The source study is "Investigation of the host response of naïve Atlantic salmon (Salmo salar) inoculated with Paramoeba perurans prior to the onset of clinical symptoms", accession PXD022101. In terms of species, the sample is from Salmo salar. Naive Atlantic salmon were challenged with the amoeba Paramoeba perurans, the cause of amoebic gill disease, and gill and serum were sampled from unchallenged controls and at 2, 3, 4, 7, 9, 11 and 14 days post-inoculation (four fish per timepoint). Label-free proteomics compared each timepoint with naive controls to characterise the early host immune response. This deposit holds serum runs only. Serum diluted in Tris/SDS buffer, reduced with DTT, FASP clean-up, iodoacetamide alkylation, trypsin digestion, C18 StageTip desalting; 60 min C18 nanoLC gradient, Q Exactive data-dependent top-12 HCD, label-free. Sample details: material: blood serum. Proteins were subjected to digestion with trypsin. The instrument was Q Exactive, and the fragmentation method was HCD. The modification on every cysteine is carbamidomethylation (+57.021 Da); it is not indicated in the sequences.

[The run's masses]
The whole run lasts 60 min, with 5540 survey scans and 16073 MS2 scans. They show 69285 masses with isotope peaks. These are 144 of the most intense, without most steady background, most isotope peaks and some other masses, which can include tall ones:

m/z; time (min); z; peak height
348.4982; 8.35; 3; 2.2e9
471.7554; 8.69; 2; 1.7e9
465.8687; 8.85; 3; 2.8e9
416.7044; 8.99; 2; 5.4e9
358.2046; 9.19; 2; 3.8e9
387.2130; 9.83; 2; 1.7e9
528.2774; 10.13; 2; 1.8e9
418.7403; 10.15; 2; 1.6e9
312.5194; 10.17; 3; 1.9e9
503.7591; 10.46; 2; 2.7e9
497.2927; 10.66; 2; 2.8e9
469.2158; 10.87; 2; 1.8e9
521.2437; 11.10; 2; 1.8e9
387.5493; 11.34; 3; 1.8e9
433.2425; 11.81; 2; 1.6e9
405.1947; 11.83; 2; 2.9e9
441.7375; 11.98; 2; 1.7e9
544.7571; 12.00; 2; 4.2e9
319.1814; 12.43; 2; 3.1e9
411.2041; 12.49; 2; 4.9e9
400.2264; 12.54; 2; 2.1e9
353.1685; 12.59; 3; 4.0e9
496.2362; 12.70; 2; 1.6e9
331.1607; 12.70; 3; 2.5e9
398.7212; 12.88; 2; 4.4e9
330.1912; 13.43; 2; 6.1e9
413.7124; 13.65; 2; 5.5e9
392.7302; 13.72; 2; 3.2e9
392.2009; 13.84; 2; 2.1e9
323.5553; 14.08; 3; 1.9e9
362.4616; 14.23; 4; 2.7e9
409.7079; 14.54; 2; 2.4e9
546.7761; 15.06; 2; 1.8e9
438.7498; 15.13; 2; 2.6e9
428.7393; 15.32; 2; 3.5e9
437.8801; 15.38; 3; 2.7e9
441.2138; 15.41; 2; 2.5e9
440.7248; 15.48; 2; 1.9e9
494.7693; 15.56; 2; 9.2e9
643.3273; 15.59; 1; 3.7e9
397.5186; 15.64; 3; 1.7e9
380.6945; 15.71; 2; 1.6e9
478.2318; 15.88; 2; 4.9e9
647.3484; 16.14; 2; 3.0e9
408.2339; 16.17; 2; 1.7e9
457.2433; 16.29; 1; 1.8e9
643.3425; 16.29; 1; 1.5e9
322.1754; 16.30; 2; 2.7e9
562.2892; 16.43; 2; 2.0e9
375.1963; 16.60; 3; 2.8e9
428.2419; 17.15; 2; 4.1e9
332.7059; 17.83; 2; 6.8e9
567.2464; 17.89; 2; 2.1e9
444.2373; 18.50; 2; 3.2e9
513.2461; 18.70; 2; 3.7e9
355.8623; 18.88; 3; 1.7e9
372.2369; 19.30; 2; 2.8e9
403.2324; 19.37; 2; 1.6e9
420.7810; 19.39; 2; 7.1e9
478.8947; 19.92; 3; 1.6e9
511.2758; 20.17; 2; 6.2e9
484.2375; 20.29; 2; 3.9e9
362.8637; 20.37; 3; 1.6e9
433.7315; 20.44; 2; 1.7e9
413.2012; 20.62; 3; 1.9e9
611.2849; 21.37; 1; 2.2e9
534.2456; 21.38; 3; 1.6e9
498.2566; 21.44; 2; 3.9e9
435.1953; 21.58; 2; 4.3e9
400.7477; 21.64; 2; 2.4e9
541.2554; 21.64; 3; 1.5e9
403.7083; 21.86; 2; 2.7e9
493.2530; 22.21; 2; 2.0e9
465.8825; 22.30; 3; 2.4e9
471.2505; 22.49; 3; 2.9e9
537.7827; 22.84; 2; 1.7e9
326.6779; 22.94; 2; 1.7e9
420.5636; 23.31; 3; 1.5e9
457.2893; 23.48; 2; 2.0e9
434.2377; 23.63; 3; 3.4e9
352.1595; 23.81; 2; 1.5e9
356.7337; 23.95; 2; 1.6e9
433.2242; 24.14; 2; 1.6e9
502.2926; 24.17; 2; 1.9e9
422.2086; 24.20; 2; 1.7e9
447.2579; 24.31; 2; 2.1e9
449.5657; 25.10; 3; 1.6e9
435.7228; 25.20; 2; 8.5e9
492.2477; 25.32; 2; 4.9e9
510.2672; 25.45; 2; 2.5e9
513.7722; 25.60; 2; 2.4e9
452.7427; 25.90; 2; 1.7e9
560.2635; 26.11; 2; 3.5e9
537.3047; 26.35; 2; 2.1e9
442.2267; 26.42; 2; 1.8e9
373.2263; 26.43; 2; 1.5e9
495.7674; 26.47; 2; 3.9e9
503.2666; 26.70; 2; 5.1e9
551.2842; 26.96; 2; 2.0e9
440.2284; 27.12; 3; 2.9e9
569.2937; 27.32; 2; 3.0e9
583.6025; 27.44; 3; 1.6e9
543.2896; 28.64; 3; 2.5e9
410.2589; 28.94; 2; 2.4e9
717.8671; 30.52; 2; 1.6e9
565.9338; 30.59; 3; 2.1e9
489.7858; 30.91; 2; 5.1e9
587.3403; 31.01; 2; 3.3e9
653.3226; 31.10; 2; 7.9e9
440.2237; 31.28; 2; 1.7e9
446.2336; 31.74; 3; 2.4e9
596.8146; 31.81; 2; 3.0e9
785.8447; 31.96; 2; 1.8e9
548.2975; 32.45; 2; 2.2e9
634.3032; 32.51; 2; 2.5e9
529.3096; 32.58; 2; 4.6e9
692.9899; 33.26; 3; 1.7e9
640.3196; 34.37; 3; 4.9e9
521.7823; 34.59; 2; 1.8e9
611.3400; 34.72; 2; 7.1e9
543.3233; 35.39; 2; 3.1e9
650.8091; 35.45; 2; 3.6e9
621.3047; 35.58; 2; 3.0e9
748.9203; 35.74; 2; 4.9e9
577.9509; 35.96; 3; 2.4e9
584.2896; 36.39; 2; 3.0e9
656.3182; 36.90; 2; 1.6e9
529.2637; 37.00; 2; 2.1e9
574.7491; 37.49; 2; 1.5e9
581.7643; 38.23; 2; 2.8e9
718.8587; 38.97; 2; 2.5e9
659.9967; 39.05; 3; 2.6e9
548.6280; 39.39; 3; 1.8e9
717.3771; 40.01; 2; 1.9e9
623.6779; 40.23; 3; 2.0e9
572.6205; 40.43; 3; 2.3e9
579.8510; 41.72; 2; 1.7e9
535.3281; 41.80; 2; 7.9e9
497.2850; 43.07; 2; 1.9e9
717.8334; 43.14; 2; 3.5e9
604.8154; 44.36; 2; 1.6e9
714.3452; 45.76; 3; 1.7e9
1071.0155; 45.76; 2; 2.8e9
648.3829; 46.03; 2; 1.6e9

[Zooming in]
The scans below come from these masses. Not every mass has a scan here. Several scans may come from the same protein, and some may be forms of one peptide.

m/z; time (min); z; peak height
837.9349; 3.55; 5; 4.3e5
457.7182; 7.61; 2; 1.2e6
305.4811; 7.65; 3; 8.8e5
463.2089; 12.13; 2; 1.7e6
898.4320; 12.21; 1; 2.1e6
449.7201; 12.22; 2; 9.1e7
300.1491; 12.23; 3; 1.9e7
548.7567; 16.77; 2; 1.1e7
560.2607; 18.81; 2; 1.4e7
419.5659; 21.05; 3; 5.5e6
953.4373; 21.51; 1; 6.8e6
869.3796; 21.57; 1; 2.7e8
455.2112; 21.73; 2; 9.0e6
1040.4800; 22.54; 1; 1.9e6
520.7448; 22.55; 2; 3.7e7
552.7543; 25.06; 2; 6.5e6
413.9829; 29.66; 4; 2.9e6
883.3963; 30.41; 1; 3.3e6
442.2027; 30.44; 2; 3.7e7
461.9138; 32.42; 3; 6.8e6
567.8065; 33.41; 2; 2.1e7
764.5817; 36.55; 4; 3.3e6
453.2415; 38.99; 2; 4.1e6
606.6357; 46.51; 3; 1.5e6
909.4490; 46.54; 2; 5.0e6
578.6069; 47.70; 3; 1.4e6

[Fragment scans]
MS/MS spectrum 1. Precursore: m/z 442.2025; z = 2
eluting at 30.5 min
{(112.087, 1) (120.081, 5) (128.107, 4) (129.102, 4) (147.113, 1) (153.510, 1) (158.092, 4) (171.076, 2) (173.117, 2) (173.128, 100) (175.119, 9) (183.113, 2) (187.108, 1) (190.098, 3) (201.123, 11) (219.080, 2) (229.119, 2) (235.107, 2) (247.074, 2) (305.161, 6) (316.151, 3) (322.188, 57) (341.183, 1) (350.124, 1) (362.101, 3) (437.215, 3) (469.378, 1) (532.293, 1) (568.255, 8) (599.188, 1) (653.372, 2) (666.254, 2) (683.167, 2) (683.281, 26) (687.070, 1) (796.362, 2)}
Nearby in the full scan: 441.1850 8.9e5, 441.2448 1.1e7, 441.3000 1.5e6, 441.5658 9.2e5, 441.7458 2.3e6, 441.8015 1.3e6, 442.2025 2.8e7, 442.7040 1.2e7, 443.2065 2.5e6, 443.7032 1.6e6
Peak labels: y1 (175.12); y2 (322.19); y3 (437.22); y4 (568.26); y5 (683.28); y6 (796.36); b2 (201.12); b3 (316.15); y1-NH3 (158.09); y2-NH3 (305.16); y5-NH3 (666.25); b2-H2O (183.11); a2 (173.13); internal DM-CO (219.08); internal LD (229.12); internal DM (247.07); internal DMD (362.10); imm. R-NH3 (112.09); imm. F (120.08)
Possible identities:
1. SLDMDFR, 99%

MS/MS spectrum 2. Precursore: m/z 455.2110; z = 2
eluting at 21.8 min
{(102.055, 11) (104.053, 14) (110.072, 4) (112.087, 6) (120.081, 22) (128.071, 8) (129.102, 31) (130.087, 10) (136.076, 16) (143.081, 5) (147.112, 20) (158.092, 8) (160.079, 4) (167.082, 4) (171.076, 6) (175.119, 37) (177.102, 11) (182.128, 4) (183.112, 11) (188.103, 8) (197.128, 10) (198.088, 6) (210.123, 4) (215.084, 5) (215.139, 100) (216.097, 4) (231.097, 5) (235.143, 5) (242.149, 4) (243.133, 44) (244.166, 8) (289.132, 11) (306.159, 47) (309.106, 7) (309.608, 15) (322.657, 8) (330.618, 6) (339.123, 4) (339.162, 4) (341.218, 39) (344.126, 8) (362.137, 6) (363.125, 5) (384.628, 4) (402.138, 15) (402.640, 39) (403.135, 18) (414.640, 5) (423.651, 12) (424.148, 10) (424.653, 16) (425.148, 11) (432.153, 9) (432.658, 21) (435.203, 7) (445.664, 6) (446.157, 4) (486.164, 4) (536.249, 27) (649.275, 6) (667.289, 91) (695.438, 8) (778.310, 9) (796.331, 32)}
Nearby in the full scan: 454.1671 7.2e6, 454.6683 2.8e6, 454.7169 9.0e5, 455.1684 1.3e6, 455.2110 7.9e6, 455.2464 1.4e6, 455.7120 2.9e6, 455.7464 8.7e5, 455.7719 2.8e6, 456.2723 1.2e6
Peak labels: y1 (175.12); y2 (306.16); y3 (435.20); y4 (536.25); y5 (667.29); y6 (796.33); b2 (243.13); y1-NH3 (158.09); y2-NH3 (289.13); y5-H2O (649.28); a2 (215.14); internal TE (231.10); internal EMT-H2O (344.13); internal EMT (362.14); imm. E (102.06); imm. M (104.05); imm. R-NH3 (112.09)
Possible identities:
1. LEMTEMR, 99%

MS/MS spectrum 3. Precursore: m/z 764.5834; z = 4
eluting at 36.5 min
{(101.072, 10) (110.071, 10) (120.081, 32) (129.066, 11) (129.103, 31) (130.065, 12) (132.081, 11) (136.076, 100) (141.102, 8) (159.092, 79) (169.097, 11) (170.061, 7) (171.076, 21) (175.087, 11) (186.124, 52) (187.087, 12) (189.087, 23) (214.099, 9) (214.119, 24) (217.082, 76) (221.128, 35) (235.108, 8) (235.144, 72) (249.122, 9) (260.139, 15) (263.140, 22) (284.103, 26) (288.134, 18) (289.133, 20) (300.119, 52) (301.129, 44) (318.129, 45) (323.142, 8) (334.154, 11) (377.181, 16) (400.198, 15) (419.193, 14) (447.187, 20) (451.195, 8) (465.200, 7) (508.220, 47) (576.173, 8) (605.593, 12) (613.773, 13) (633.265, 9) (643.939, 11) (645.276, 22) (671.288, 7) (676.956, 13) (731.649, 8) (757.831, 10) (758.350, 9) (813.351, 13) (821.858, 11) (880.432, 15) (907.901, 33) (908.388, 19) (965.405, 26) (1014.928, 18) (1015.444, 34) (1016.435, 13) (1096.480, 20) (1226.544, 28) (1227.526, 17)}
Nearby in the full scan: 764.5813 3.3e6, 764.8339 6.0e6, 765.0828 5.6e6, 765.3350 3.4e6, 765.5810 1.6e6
Peak labels: y4 (451.20); y5 (508.22); y6 (645.28); y6++ (323.14); y7 (758.35); y9 (1015.44); y11 (1226.54); y11++ (613.77); y13++ (757.83); y14++ (821.86); y16++ (907.90); y16+++ (605.59); y17++ (965.41); y17+++ (643.94); y18++ (1014.93); y18+++ (676.96); y19++ (1096.48); b2 (217.08); b3 (318.13); b4 (465.20); y1-H2O (129.10); y2-H2O (289.13); y14-NH3++ (813.35); b3-H2O (300.12); b4-H2O (447.19); b5-H2O (633.27); a2 (189.09); internal NV-CO (186.12); internal NV (214.12); internal TF-CO (221.13); internal VY-CO (235.14); internal TF (249.12); internal VY (263.14); internal WN (301.13); internal FW (334.15); internal NVY (377.18); internal WNV (400.20); imm. Q (101.07); imm. H (110.07); imm. F (120.08); imm. Y (136.08); imm. W (159.09)
Possible identities:
1. TDTFWNVYVDGDQCKPNPCLHGGSCK, 99%

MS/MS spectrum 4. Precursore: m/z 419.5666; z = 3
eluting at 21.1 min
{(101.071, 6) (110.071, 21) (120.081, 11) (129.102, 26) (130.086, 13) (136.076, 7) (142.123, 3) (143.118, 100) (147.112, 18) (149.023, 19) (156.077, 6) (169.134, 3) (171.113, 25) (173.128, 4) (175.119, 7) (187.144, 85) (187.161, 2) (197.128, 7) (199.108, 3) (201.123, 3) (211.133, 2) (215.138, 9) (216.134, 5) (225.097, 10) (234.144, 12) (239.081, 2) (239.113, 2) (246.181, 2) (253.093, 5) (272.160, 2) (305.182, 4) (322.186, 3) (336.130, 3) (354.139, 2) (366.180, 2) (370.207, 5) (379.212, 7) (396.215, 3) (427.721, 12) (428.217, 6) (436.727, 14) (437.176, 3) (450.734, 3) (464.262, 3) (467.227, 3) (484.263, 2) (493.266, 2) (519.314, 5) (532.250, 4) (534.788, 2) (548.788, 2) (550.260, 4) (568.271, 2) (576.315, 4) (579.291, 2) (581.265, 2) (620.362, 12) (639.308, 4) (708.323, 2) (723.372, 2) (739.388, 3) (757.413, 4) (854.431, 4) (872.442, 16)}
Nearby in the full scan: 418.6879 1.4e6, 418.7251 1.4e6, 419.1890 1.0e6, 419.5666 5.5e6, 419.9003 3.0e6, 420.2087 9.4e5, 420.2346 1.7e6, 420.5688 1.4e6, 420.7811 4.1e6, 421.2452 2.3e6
Peak labels: y1 (147.11); y2 (246.18); y8 (757.41); y8++ (379.21); y9 (872.44); y9++ (436.73); y10++ (493.27); b2 (215.14); b3 (272.16); y1-H2O (129.10); y1-NH3 (130.09); y8-H2O++ (370.21); y9-H2O (854.43); y9-H2O++ (427.72); y9-NH3++ (428.22); y10-H2O++ (484.26); b2-H2O (197.13); a2 (187.14)
Possible identities:
1. LTGLDGATAPNVK, 75%
2. anything else, 25%

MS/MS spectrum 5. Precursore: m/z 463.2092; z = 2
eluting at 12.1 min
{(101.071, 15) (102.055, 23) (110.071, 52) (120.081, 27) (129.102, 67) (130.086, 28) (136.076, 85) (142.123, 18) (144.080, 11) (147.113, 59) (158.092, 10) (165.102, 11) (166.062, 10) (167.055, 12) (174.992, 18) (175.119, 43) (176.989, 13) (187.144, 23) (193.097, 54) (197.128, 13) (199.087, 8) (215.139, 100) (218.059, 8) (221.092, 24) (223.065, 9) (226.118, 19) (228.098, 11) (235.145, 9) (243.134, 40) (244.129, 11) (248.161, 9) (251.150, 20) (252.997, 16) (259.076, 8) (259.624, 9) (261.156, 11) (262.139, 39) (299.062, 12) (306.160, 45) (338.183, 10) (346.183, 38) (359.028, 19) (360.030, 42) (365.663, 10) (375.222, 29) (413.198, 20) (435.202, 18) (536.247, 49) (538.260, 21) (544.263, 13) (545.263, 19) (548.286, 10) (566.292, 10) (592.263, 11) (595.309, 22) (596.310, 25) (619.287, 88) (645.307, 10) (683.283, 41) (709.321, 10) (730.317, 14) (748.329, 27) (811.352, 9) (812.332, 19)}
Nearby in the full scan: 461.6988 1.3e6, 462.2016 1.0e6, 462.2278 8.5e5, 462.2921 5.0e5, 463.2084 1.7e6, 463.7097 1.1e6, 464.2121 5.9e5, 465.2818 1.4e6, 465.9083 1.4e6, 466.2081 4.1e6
Relative to scan 2, this peptide measures about 16.00 Da heavier. Shared peaks include scan 2's b2, y1, y2, y3 and y4. Shifted by that mass: that scan's y5 to 683.28, y6 to 812.33.
Peak labels: y1 (175.12); y2 (306.16); y3 (435.20); y4 (536.25); y5 (683.28); y6 (812.33); b2 (243.13); y1-NH3 (158.09); y4-H2O++ (259.62); y5-CH4SO (619.29); y6-CH4SO (748.33); a2 (215.14); imm. E (102.06)
Possible identities:
1. LEM(ox)TEMR, 99%

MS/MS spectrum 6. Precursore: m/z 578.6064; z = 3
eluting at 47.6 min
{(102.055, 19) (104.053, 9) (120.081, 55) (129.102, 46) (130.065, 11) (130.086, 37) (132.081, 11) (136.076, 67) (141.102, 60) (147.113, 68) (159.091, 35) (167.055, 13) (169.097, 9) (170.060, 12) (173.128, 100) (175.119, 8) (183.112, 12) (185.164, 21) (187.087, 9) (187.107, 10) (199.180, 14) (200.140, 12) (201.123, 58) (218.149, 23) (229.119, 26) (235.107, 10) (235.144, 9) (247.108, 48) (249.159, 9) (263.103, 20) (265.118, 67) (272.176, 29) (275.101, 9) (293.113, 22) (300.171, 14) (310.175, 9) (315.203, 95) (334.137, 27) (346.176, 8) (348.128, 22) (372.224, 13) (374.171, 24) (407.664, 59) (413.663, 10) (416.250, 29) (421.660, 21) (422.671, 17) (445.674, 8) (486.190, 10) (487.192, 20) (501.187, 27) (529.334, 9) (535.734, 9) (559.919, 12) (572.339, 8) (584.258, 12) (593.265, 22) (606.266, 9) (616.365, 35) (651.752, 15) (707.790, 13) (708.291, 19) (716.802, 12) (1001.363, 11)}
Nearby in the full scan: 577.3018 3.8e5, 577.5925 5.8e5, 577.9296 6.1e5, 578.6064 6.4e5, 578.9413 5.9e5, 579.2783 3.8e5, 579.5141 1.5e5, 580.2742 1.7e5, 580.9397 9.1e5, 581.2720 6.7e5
Peak labels: nothing assigned
Possible identities: unknown

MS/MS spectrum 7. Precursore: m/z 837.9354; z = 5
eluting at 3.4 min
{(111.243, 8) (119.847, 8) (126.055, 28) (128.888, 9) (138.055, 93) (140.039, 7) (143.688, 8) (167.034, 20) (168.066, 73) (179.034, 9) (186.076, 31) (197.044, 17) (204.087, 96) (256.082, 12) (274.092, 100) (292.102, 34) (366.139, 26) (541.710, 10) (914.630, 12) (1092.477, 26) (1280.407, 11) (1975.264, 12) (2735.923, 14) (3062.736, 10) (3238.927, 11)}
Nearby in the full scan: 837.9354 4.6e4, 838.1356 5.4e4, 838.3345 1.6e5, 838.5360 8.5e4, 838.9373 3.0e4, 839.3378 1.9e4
Peak labels: nothing assigned
Possible identities: unidentified

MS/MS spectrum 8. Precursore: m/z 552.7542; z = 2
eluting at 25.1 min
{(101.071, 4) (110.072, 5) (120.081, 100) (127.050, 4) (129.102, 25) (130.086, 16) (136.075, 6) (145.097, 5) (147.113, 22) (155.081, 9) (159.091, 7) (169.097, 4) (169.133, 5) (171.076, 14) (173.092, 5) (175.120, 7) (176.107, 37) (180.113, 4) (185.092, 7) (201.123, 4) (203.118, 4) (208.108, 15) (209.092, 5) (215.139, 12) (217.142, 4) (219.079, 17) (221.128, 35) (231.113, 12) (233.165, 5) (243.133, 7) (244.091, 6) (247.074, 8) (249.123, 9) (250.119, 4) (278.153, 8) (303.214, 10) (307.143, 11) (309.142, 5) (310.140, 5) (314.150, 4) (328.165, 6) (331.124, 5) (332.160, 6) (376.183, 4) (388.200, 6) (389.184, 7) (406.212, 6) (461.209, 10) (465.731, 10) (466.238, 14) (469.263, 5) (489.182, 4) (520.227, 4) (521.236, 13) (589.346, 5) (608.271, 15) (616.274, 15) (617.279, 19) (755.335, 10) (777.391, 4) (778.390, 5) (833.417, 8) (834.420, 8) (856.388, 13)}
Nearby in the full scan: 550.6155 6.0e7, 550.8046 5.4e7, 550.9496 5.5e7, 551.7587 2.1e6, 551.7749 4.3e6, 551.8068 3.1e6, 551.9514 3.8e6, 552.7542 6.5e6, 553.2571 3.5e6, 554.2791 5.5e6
Peak labels: y1 (147.11); y2 (278.15); y3 (406.21); y4 (521.24); y5 (608.27); y6 (755.34); y7 (856.39); b2 (249.12); y1-H2O (129.10); y1-NH3 (130.09); y3-H2O (388.20); y3-NH3 (389.18); b2-H2O (231.11); b3-H2O (332.16); a2 (221.13); internal N(deam)Q (244.09); internal SN(deam)Q (331.12); imm. Q (101.07); imm. F (120.08)
Possible identities:
1. FTTFSN(deam)QMK, 99%

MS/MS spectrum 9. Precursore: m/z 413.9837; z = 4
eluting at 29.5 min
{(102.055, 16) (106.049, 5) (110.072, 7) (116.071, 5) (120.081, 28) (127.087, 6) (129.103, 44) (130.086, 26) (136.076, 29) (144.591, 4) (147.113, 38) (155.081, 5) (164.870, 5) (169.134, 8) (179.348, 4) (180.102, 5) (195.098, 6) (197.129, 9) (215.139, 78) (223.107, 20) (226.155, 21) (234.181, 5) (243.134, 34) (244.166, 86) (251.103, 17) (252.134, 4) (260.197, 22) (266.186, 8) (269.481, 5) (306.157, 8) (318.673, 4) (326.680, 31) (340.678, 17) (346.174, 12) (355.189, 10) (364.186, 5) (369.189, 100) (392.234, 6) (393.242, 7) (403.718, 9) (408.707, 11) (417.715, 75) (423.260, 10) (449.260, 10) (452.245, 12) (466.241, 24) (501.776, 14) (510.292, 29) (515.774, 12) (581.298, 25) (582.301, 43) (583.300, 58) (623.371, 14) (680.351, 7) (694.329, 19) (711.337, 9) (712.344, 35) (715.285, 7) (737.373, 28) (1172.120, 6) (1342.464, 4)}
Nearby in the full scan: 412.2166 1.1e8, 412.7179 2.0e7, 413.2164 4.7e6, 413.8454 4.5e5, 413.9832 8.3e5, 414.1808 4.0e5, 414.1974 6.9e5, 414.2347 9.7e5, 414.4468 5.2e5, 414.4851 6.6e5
Peak labels: y1 (147.11); y2 (260.20); y3 (423.26); y4 (510.29); y5 (623.37); b6 (680.35); b6++ (340.68); b7 (737.37); b7++ (369.19); b8++ (417.72); b9++ (466.24); b10++ (515.77); y1-H2O (129.10); y1-NH3 (130.09); b2-NH3++ (127.09); b8-H2O++ (408.71); internal GPP (252.13); internal LSY-H2O (346.17); internal LSY (364.19); imm. E (102.06); imm. H (110.07); imm. Y (136.08)
Possible identities:
1. LRGESHGPPVLSYLK, 99%

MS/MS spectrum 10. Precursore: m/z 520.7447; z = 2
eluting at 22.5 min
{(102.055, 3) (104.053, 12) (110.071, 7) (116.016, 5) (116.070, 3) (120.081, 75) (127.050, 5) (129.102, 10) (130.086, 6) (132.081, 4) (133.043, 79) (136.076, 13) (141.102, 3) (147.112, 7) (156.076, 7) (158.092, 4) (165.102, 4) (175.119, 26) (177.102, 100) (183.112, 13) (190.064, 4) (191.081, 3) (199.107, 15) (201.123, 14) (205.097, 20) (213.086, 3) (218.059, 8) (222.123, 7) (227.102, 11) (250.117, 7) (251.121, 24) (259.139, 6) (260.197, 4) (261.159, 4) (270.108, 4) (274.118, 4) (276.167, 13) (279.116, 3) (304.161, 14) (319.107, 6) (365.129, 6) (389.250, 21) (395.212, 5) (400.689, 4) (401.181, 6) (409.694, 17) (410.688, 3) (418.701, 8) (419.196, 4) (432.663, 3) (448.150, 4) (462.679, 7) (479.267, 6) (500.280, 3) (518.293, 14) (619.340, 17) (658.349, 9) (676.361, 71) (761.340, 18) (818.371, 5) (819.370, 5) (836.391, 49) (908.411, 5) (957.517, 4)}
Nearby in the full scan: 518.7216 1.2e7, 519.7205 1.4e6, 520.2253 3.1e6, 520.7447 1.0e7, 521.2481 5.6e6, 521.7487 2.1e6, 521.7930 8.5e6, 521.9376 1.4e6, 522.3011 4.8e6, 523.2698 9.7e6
Peak labels: y1 (175.12); y2 (276.17); y3 (389.25); y4 (518.29); y5 (619.34); y6 (676.36); y7 (836.39); y7++ (418.70); b2 (205.10); b3 (365.13); y1-NH3 (158.09); y2-NH3 (259.14); y4-H2O (500.28); y6-H2O (658.35); y7-NH3 (819.37); y7-H2O++ (409.69); a2 (177.10); internal CG-CO (190.06); internal CG (218.06); internal CGT (319.11); internal CGTE (448.15); imm. E (102.06); imm. F (120.08); imm. C(cam) (133.04)
Possible identities:
1. GFCGTELTR, 99%

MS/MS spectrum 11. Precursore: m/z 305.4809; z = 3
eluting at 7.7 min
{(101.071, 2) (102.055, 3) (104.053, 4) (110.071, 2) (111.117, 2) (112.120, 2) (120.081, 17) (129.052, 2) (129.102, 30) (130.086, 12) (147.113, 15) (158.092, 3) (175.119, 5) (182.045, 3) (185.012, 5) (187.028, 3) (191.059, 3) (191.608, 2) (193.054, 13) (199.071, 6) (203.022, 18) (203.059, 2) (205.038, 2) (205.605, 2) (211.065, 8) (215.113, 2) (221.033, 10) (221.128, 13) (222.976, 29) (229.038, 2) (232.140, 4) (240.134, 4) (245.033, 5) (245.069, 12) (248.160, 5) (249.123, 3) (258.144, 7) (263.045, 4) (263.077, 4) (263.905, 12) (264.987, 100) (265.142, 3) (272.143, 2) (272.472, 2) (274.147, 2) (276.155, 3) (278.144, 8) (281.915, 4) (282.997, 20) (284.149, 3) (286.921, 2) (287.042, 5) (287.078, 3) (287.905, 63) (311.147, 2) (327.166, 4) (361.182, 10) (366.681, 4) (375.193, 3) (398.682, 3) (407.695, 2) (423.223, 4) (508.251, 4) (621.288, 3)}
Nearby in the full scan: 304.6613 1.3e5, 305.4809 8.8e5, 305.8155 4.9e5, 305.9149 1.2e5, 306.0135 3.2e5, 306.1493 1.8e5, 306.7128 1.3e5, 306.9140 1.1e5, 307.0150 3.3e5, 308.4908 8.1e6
Peak labels: y1 (147.11); y2 (276.16); y3 (423.22); y1-H2O (129.10); y1-NH3 (130.09); y2-H2O (258.14); y5-CH4SO (621.29); y6-NH3++ (398.68); b3-H2O (327.17); precursor-CH4SO+++ (284.15); imm. E (102.06); imm. M (104.05); imm. F (120.08)
Possible identities:
1. TKDM(ox)FEK, 90%

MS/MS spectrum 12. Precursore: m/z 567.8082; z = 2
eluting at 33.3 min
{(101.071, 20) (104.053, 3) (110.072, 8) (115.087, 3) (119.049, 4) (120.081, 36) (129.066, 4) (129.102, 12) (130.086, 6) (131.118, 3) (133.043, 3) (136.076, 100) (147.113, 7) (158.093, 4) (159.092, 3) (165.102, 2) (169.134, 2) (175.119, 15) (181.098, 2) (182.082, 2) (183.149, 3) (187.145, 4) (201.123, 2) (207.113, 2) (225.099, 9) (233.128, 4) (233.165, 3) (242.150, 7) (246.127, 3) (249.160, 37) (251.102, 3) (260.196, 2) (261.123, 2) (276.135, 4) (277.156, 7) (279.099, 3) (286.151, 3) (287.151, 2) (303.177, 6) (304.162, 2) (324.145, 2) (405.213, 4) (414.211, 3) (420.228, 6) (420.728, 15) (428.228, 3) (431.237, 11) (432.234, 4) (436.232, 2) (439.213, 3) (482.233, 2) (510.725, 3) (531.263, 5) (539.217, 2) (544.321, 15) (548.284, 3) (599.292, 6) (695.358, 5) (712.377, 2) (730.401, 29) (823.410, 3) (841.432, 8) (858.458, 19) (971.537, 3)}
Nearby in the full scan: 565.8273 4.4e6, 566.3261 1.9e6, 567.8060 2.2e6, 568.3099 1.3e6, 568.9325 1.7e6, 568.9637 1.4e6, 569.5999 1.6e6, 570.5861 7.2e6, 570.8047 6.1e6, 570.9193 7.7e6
Peak labels: y1 (175.12); y2 (303.18); y3 (431.24); y4 (544.32); y5 (730.40); y6 (858.46); y7 (971.54); b2 (277.16); b3 (405.21); y1-NH3 (158.09); y2-NH3 (286.15); y3-NH3 (414.21); y6-NH3 (841.43); a2 (249.16); internal LQ (242.15); internal LQW (428.23); imm. Q (101.07); imm. Y (136.08); imm. W (159.09)
Possible identities:
1. YLQWIQQR, 99%

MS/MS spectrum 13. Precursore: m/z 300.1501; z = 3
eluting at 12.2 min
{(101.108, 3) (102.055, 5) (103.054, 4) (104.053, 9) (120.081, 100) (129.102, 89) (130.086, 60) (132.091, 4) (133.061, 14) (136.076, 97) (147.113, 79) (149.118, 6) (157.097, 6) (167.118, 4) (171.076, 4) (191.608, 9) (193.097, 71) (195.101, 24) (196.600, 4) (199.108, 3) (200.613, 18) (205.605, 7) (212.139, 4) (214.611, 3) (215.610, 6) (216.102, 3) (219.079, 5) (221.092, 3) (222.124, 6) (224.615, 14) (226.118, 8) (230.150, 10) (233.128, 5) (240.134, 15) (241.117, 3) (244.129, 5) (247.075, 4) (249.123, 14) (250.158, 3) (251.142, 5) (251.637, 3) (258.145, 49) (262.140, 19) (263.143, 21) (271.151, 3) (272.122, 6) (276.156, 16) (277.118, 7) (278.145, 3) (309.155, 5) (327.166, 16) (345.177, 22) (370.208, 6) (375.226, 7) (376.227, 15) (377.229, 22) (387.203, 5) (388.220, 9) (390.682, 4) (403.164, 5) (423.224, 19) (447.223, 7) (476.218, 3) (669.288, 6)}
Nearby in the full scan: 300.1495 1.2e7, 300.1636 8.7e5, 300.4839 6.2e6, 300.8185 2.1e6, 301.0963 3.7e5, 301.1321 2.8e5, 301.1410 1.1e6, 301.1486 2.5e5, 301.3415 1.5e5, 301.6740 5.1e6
Relative to scan 11, the neutral mass is about 15.99 Da lighter. The peaks in common include scan 11's y1, y2 and y3.
Peak labels: y1 (147.11); y2 (276.16); y3 (423.22); y5 (669.29); b2 (230.15); b3 (345.18); b4 (476.22); y1-H2O (129.10); y1-NH3 (130.09); y2-H2O (258.15); y6-NH3++ (390.68); b2-H2O (212.14); b3-H2O (327.17); imm. K (101.11); imm. E (102.06); imm. M (104.05); imm. F (120.08)
Possible identities:
1. TKDMFEK, 99%

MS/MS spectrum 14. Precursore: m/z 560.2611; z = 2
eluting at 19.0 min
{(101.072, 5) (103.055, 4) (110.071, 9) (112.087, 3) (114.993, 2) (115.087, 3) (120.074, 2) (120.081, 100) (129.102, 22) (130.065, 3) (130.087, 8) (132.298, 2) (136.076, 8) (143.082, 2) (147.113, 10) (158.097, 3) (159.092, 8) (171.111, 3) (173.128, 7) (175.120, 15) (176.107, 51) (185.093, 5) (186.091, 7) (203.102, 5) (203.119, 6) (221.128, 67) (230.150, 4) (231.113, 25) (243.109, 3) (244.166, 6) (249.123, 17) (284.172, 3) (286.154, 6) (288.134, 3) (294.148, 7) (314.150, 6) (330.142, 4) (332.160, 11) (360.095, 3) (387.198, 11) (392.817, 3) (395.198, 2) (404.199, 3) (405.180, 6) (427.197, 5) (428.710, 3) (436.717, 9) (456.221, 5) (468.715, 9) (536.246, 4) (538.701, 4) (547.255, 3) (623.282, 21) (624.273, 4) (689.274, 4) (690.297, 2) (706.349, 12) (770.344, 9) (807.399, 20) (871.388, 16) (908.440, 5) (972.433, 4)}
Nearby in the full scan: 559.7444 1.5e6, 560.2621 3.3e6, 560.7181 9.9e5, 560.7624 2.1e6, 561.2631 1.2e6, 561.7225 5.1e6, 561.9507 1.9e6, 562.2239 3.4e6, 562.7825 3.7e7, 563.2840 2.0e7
Against scan 8, the neutral mass is about 15.01 Da heavier. The peaks in common include scan 8's b2 and y1. Moved by the same mass: scan 8's y4 to 536.25, y5 to 623.28, y6 to 770.34, y7 to 871.39.
Peak labels: y1 (147.11); y2 (294.15); y4 (536.25); y5 (623.28); y6 (770.34); y7 (871.39); y8 (972.43); b2 (249.12); y1-H2O (129.10); y1-NH3 (130.09); y2-CH4SO (230.15); y3-NH3 (405.18); y6-CH4SO (706.35); y7-CH4SO (807.40); y7-H2O++ (427.20); y8-CH4SO (908.44); b2-H2O (231.11); b3-H2O (332.16); a2 (221.13); internal TT-H2O (185.09); internal TT (203.10); internal NQ (243.11); internal SNQ (330.14); imm. Q (101.07); imm. F (120.08)
Possible identities:
1. FTTFSNQM(ox)K, 99%

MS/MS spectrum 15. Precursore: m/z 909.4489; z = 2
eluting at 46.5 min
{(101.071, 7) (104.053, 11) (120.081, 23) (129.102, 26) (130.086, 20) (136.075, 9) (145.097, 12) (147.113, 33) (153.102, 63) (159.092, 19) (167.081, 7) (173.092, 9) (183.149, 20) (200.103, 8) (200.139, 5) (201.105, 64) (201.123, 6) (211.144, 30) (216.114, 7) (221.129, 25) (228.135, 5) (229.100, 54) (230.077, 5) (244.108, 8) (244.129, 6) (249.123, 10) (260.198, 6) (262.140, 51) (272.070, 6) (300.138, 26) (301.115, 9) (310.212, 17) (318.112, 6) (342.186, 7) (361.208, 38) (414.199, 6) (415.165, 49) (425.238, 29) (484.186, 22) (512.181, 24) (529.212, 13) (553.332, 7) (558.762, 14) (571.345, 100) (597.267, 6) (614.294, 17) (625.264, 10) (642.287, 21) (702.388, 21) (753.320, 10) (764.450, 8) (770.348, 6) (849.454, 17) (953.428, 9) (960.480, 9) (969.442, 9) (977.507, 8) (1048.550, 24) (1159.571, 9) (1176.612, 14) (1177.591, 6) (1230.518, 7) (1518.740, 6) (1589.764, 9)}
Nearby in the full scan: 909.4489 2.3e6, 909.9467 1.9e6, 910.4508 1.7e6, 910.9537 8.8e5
Peak labels: y1 (147.11); y2 (262.14); y3 (361.21); y5 (571.35); y6 (702.39); y7 (849.45); y8 (977.51); y9 (1048.55); y10 (1176.61); y13 (1518.74); b2 (229.10); b3 (300.14); b4 (415.17); b5 (529.21); b6 (642.29); b7 (770.35); b9 (969.44); y1-H2O (129.10); y1-NH3 (130.09); y2-H2O (244.13); y5-H2O (553.33); y8-NH3 (960.48); y10-NH3 (1159.57); b5-NH3 (512.18); b6-NH3 (625.26); b7-NH3 (753.32); b11-NH3 (1230.52); a2 (201.11); a6 (614.29); internal PL-CO (183.15); internal QA (200.10); internal NL-CO (200.14); internal PL (211.14); internal NL (228.14); internal DN (230.08); internal ADN (301.12); internal PLV (310.21); internal MAD (318.11); internal MPL (342.19); internal ADNL (414.20); internal PLVD (425.24); imm. Q (101.07); imm. M (104.05); imm. F (120.08)
Possible identities:
1. PMADNLQAQFMPLVDK, 99%

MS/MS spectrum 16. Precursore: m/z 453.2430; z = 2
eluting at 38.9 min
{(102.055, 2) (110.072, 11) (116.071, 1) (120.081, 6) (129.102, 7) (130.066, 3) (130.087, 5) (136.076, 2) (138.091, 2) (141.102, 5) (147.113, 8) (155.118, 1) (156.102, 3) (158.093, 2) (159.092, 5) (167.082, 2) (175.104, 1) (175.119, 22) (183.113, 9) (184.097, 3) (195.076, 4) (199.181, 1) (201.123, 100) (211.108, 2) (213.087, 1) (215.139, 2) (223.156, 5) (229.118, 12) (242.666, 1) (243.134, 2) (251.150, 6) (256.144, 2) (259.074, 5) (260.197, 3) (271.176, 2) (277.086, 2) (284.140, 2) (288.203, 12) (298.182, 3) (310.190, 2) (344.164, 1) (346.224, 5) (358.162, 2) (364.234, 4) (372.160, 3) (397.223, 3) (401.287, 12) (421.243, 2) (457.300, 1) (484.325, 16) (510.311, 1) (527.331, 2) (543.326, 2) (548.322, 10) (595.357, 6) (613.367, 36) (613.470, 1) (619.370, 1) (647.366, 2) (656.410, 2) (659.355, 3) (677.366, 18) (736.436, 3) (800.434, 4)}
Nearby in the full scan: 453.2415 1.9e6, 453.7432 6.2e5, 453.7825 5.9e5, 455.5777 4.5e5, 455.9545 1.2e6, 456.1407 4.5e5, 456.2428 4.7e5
Peak labels: y1 (175.12); y2 (288.20); y3 (401.29); y4 (548.32); y5 (677.37); b2 (229.12); b3 (358.16); y1-NH3 (158.09); y2-NH3 (271.18); y4-CH4SO (484.33); y5-CH4SO (613.37); y5-H2O (659.36); b2-H2O (211.11); a2 (201.12); precursor-CH4SO++ (421.24); internal LE-CO (215.14); internal LE (243.13); internal EM(ox)-H2O (259.07); internal EM(ox) (277.09); imm. E (102.06)
Possible identities:
1. DLEM(ox)LLR, 99%

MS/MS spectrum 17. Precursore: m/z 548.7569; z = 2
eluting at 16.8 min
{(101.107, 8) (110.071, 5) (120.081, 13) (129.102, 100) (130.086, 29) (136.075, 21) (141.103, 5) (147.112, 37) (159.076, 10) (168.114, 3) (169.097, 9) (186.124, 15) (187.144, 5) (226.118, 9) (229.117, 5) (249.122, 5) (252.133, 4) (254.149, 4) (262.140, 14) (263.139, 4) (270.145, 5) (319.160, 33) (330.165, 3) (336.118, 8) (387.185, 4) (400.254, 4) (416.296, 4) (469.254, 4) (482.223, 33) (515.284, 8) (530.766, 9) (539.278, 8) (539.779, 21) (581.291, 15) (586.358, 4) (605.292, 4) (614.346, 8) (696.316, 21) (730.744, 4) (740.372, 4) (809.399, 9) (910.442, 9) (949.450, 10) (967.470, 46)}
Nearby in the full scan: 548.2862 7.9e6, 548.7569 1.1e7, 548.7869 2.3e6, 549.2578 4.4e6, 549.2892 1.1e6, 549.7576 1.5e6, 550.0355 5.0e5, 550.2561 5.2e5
Peak labels: nothing assigned
Possible identities: no reliable match
A peptide near this m/z would explain some peaks: KGTLDVYGDK (2+), giving y1 (147.11); b2 (186.12); y2 (262.14); y3 (319.16); b4 (400.25); y4 (482.22); b5 (515.28); y5 (581.29); y6 (696.32); y7 (809.40); y9 (967.47)

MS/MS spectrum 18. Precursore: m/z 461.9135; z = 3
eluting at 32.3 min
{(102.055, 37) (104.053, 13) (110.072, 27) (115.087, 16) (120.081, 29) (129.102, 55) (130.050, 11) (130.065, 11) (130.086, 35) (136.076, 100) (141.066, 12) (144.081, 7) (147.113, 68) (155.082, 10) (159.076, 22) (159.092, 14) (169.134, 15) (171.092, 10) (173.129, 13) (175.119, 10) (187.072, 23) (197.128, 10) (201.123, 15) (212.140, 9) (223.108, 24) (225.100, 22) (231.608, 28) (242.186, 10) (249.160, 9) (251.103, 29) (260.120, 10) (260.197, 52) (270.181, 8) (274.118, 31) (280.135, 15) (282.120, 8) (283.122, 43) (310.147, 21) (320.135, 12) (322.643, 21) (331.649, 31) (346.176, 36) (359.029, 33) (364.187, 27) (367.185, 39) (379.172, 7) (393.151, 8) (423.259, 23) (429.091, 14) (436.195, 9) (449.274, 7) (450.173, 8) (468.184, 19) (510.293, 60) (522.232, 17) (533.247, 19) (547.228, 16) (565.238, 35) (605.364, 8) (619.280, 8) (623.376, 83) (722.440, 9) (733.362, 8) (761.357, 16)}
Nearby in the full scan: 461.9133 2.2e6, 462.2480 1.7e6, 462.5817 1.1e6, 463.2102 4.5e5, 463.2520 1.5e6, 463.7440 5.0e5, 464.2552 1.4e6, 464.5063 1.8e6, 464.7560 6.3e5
Against scan 9, this peptide measures about 269.19 Da lighter. The peaks in common include that scan's y1, y2, y3, y4 and y5. Moved by the same mass, divided by the ion's charge: scan 9's b7 to 468.18 (b5 here), b8++ to 283.12 (b6++ here), b9++ to 331.65 (b7++ here).
Peak labels: y1 (147.11); y2 (260.20); y3 (423.26); y4 (510.29); y5 (623.38); y6 (722.44); b2 (187.07); b5 (468.18); b6 (565.24); b6++ (283.12); b7++ (331.65); b8 (761.36); y1-H2O (129.10); y1-NH3 (130.09); y2-H2O (242.19); y5-H2O (605.36); b4-H2O (393.15); b5-H2O (450.17); b6-H2O (547.23); b6-H2O++ (274.12); b7-H2O++ (322.64); a2 (159.08); a8 (733.36); internal GP (155.08); internal PV-CO (169.13); internal LS-CO (173.13); internal PV (197.13); internal LS (201.12); internal SY-CO (223.11); internal SH (225.10); internal SY (251.10); internal SHG (282.12); internal LSY-H2O (346.18); internal LSY (364.19); internal SHGP (379.17); imm. E (102.06); imm. H (110.07); imm. Y (136.08)
Possible identities:
1. GESHGPPVLSYLK, 99%

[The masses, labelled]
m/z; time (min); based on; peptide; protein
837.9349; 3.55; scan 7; unlabelled; -
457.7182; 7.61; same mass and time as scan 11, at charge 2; TKDM(ox)FEK; APOC1
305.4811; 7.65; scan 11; TKDM(ox)FEK; APOC1
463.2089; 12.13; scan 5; LEM(ox)TEMR; prozb
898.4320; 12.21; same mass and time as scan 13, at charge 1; TKDMFEK; APOC1
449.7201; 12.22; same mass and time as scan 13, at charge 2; TKDMFEK; APOC1
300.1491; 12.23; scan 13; TKDMFEK; APOC1
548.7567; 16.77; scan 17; unlabelled; -
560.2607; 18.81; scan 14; FTTFSNQM(ox)K; APOC1
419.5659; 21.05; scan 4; LTGLDGATAPNVK (uncertain); -
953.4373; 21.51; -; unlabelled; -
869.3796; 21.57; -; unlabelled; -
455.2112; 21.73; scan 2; LEMTEMR; prozb
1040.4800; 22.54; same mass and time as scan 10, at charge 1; GFCGTELTR; prozb
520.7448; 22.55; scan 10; GFCGTELTR; prozb
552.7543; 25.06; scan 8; FTTFSN(deam)QMK; APOC1
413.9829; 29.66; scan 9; LRGESHGPPVLSYLK; prozb
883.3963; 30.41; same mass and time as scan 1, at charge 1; SLDMDFR; Phospholipid transfer protein-like (A0A1S3P7R9)
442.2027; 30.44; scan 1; SLDMDFR; Phospholipid transfer protein-like (A0A1S3P7R9)
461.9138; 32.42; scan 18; GESHGPPVLSYLK; prozb
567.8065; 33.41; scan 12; YLQWIQQR; prozb
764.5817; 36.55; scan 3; TDTFWNVYVDGDQCKPNPCLHGGSCK; prozb
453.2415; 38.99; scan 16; DLEM(ox)LLR; Phospholipid transfer protein-like (A0A1S3P7R9)
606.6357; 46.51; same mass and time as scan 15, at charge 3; PMADNLQAQFMPLVDK; AFP4
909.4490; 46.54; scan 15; PMADNLQAQFMPLVDK; AFP4
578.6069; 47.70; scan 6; unlabelled; -

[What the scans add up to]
- Scans 1 and 16: 2 peptides of Phospholipid transfer protein-like (LOC106583677, A0A1S3P7R9). These scans cover residues 231-237 and 300-306 of its 486 residues.
- Scans 2, 3, 5, 9, 10, 12 and 18: 6 peptides of Vitamin K-dependent protein Z (prozb, A0A1S3MXU2). These scans cover residues 85-110, 319-333, 359-367 and 424-438 of its 452 residues.
- Scans 8, 11, 13 and 14: 2 peptides of Apolipoprotein C-I (APOC1, B5XE16). These scans cover residues 31-39 and 49-55 of its 88 residues.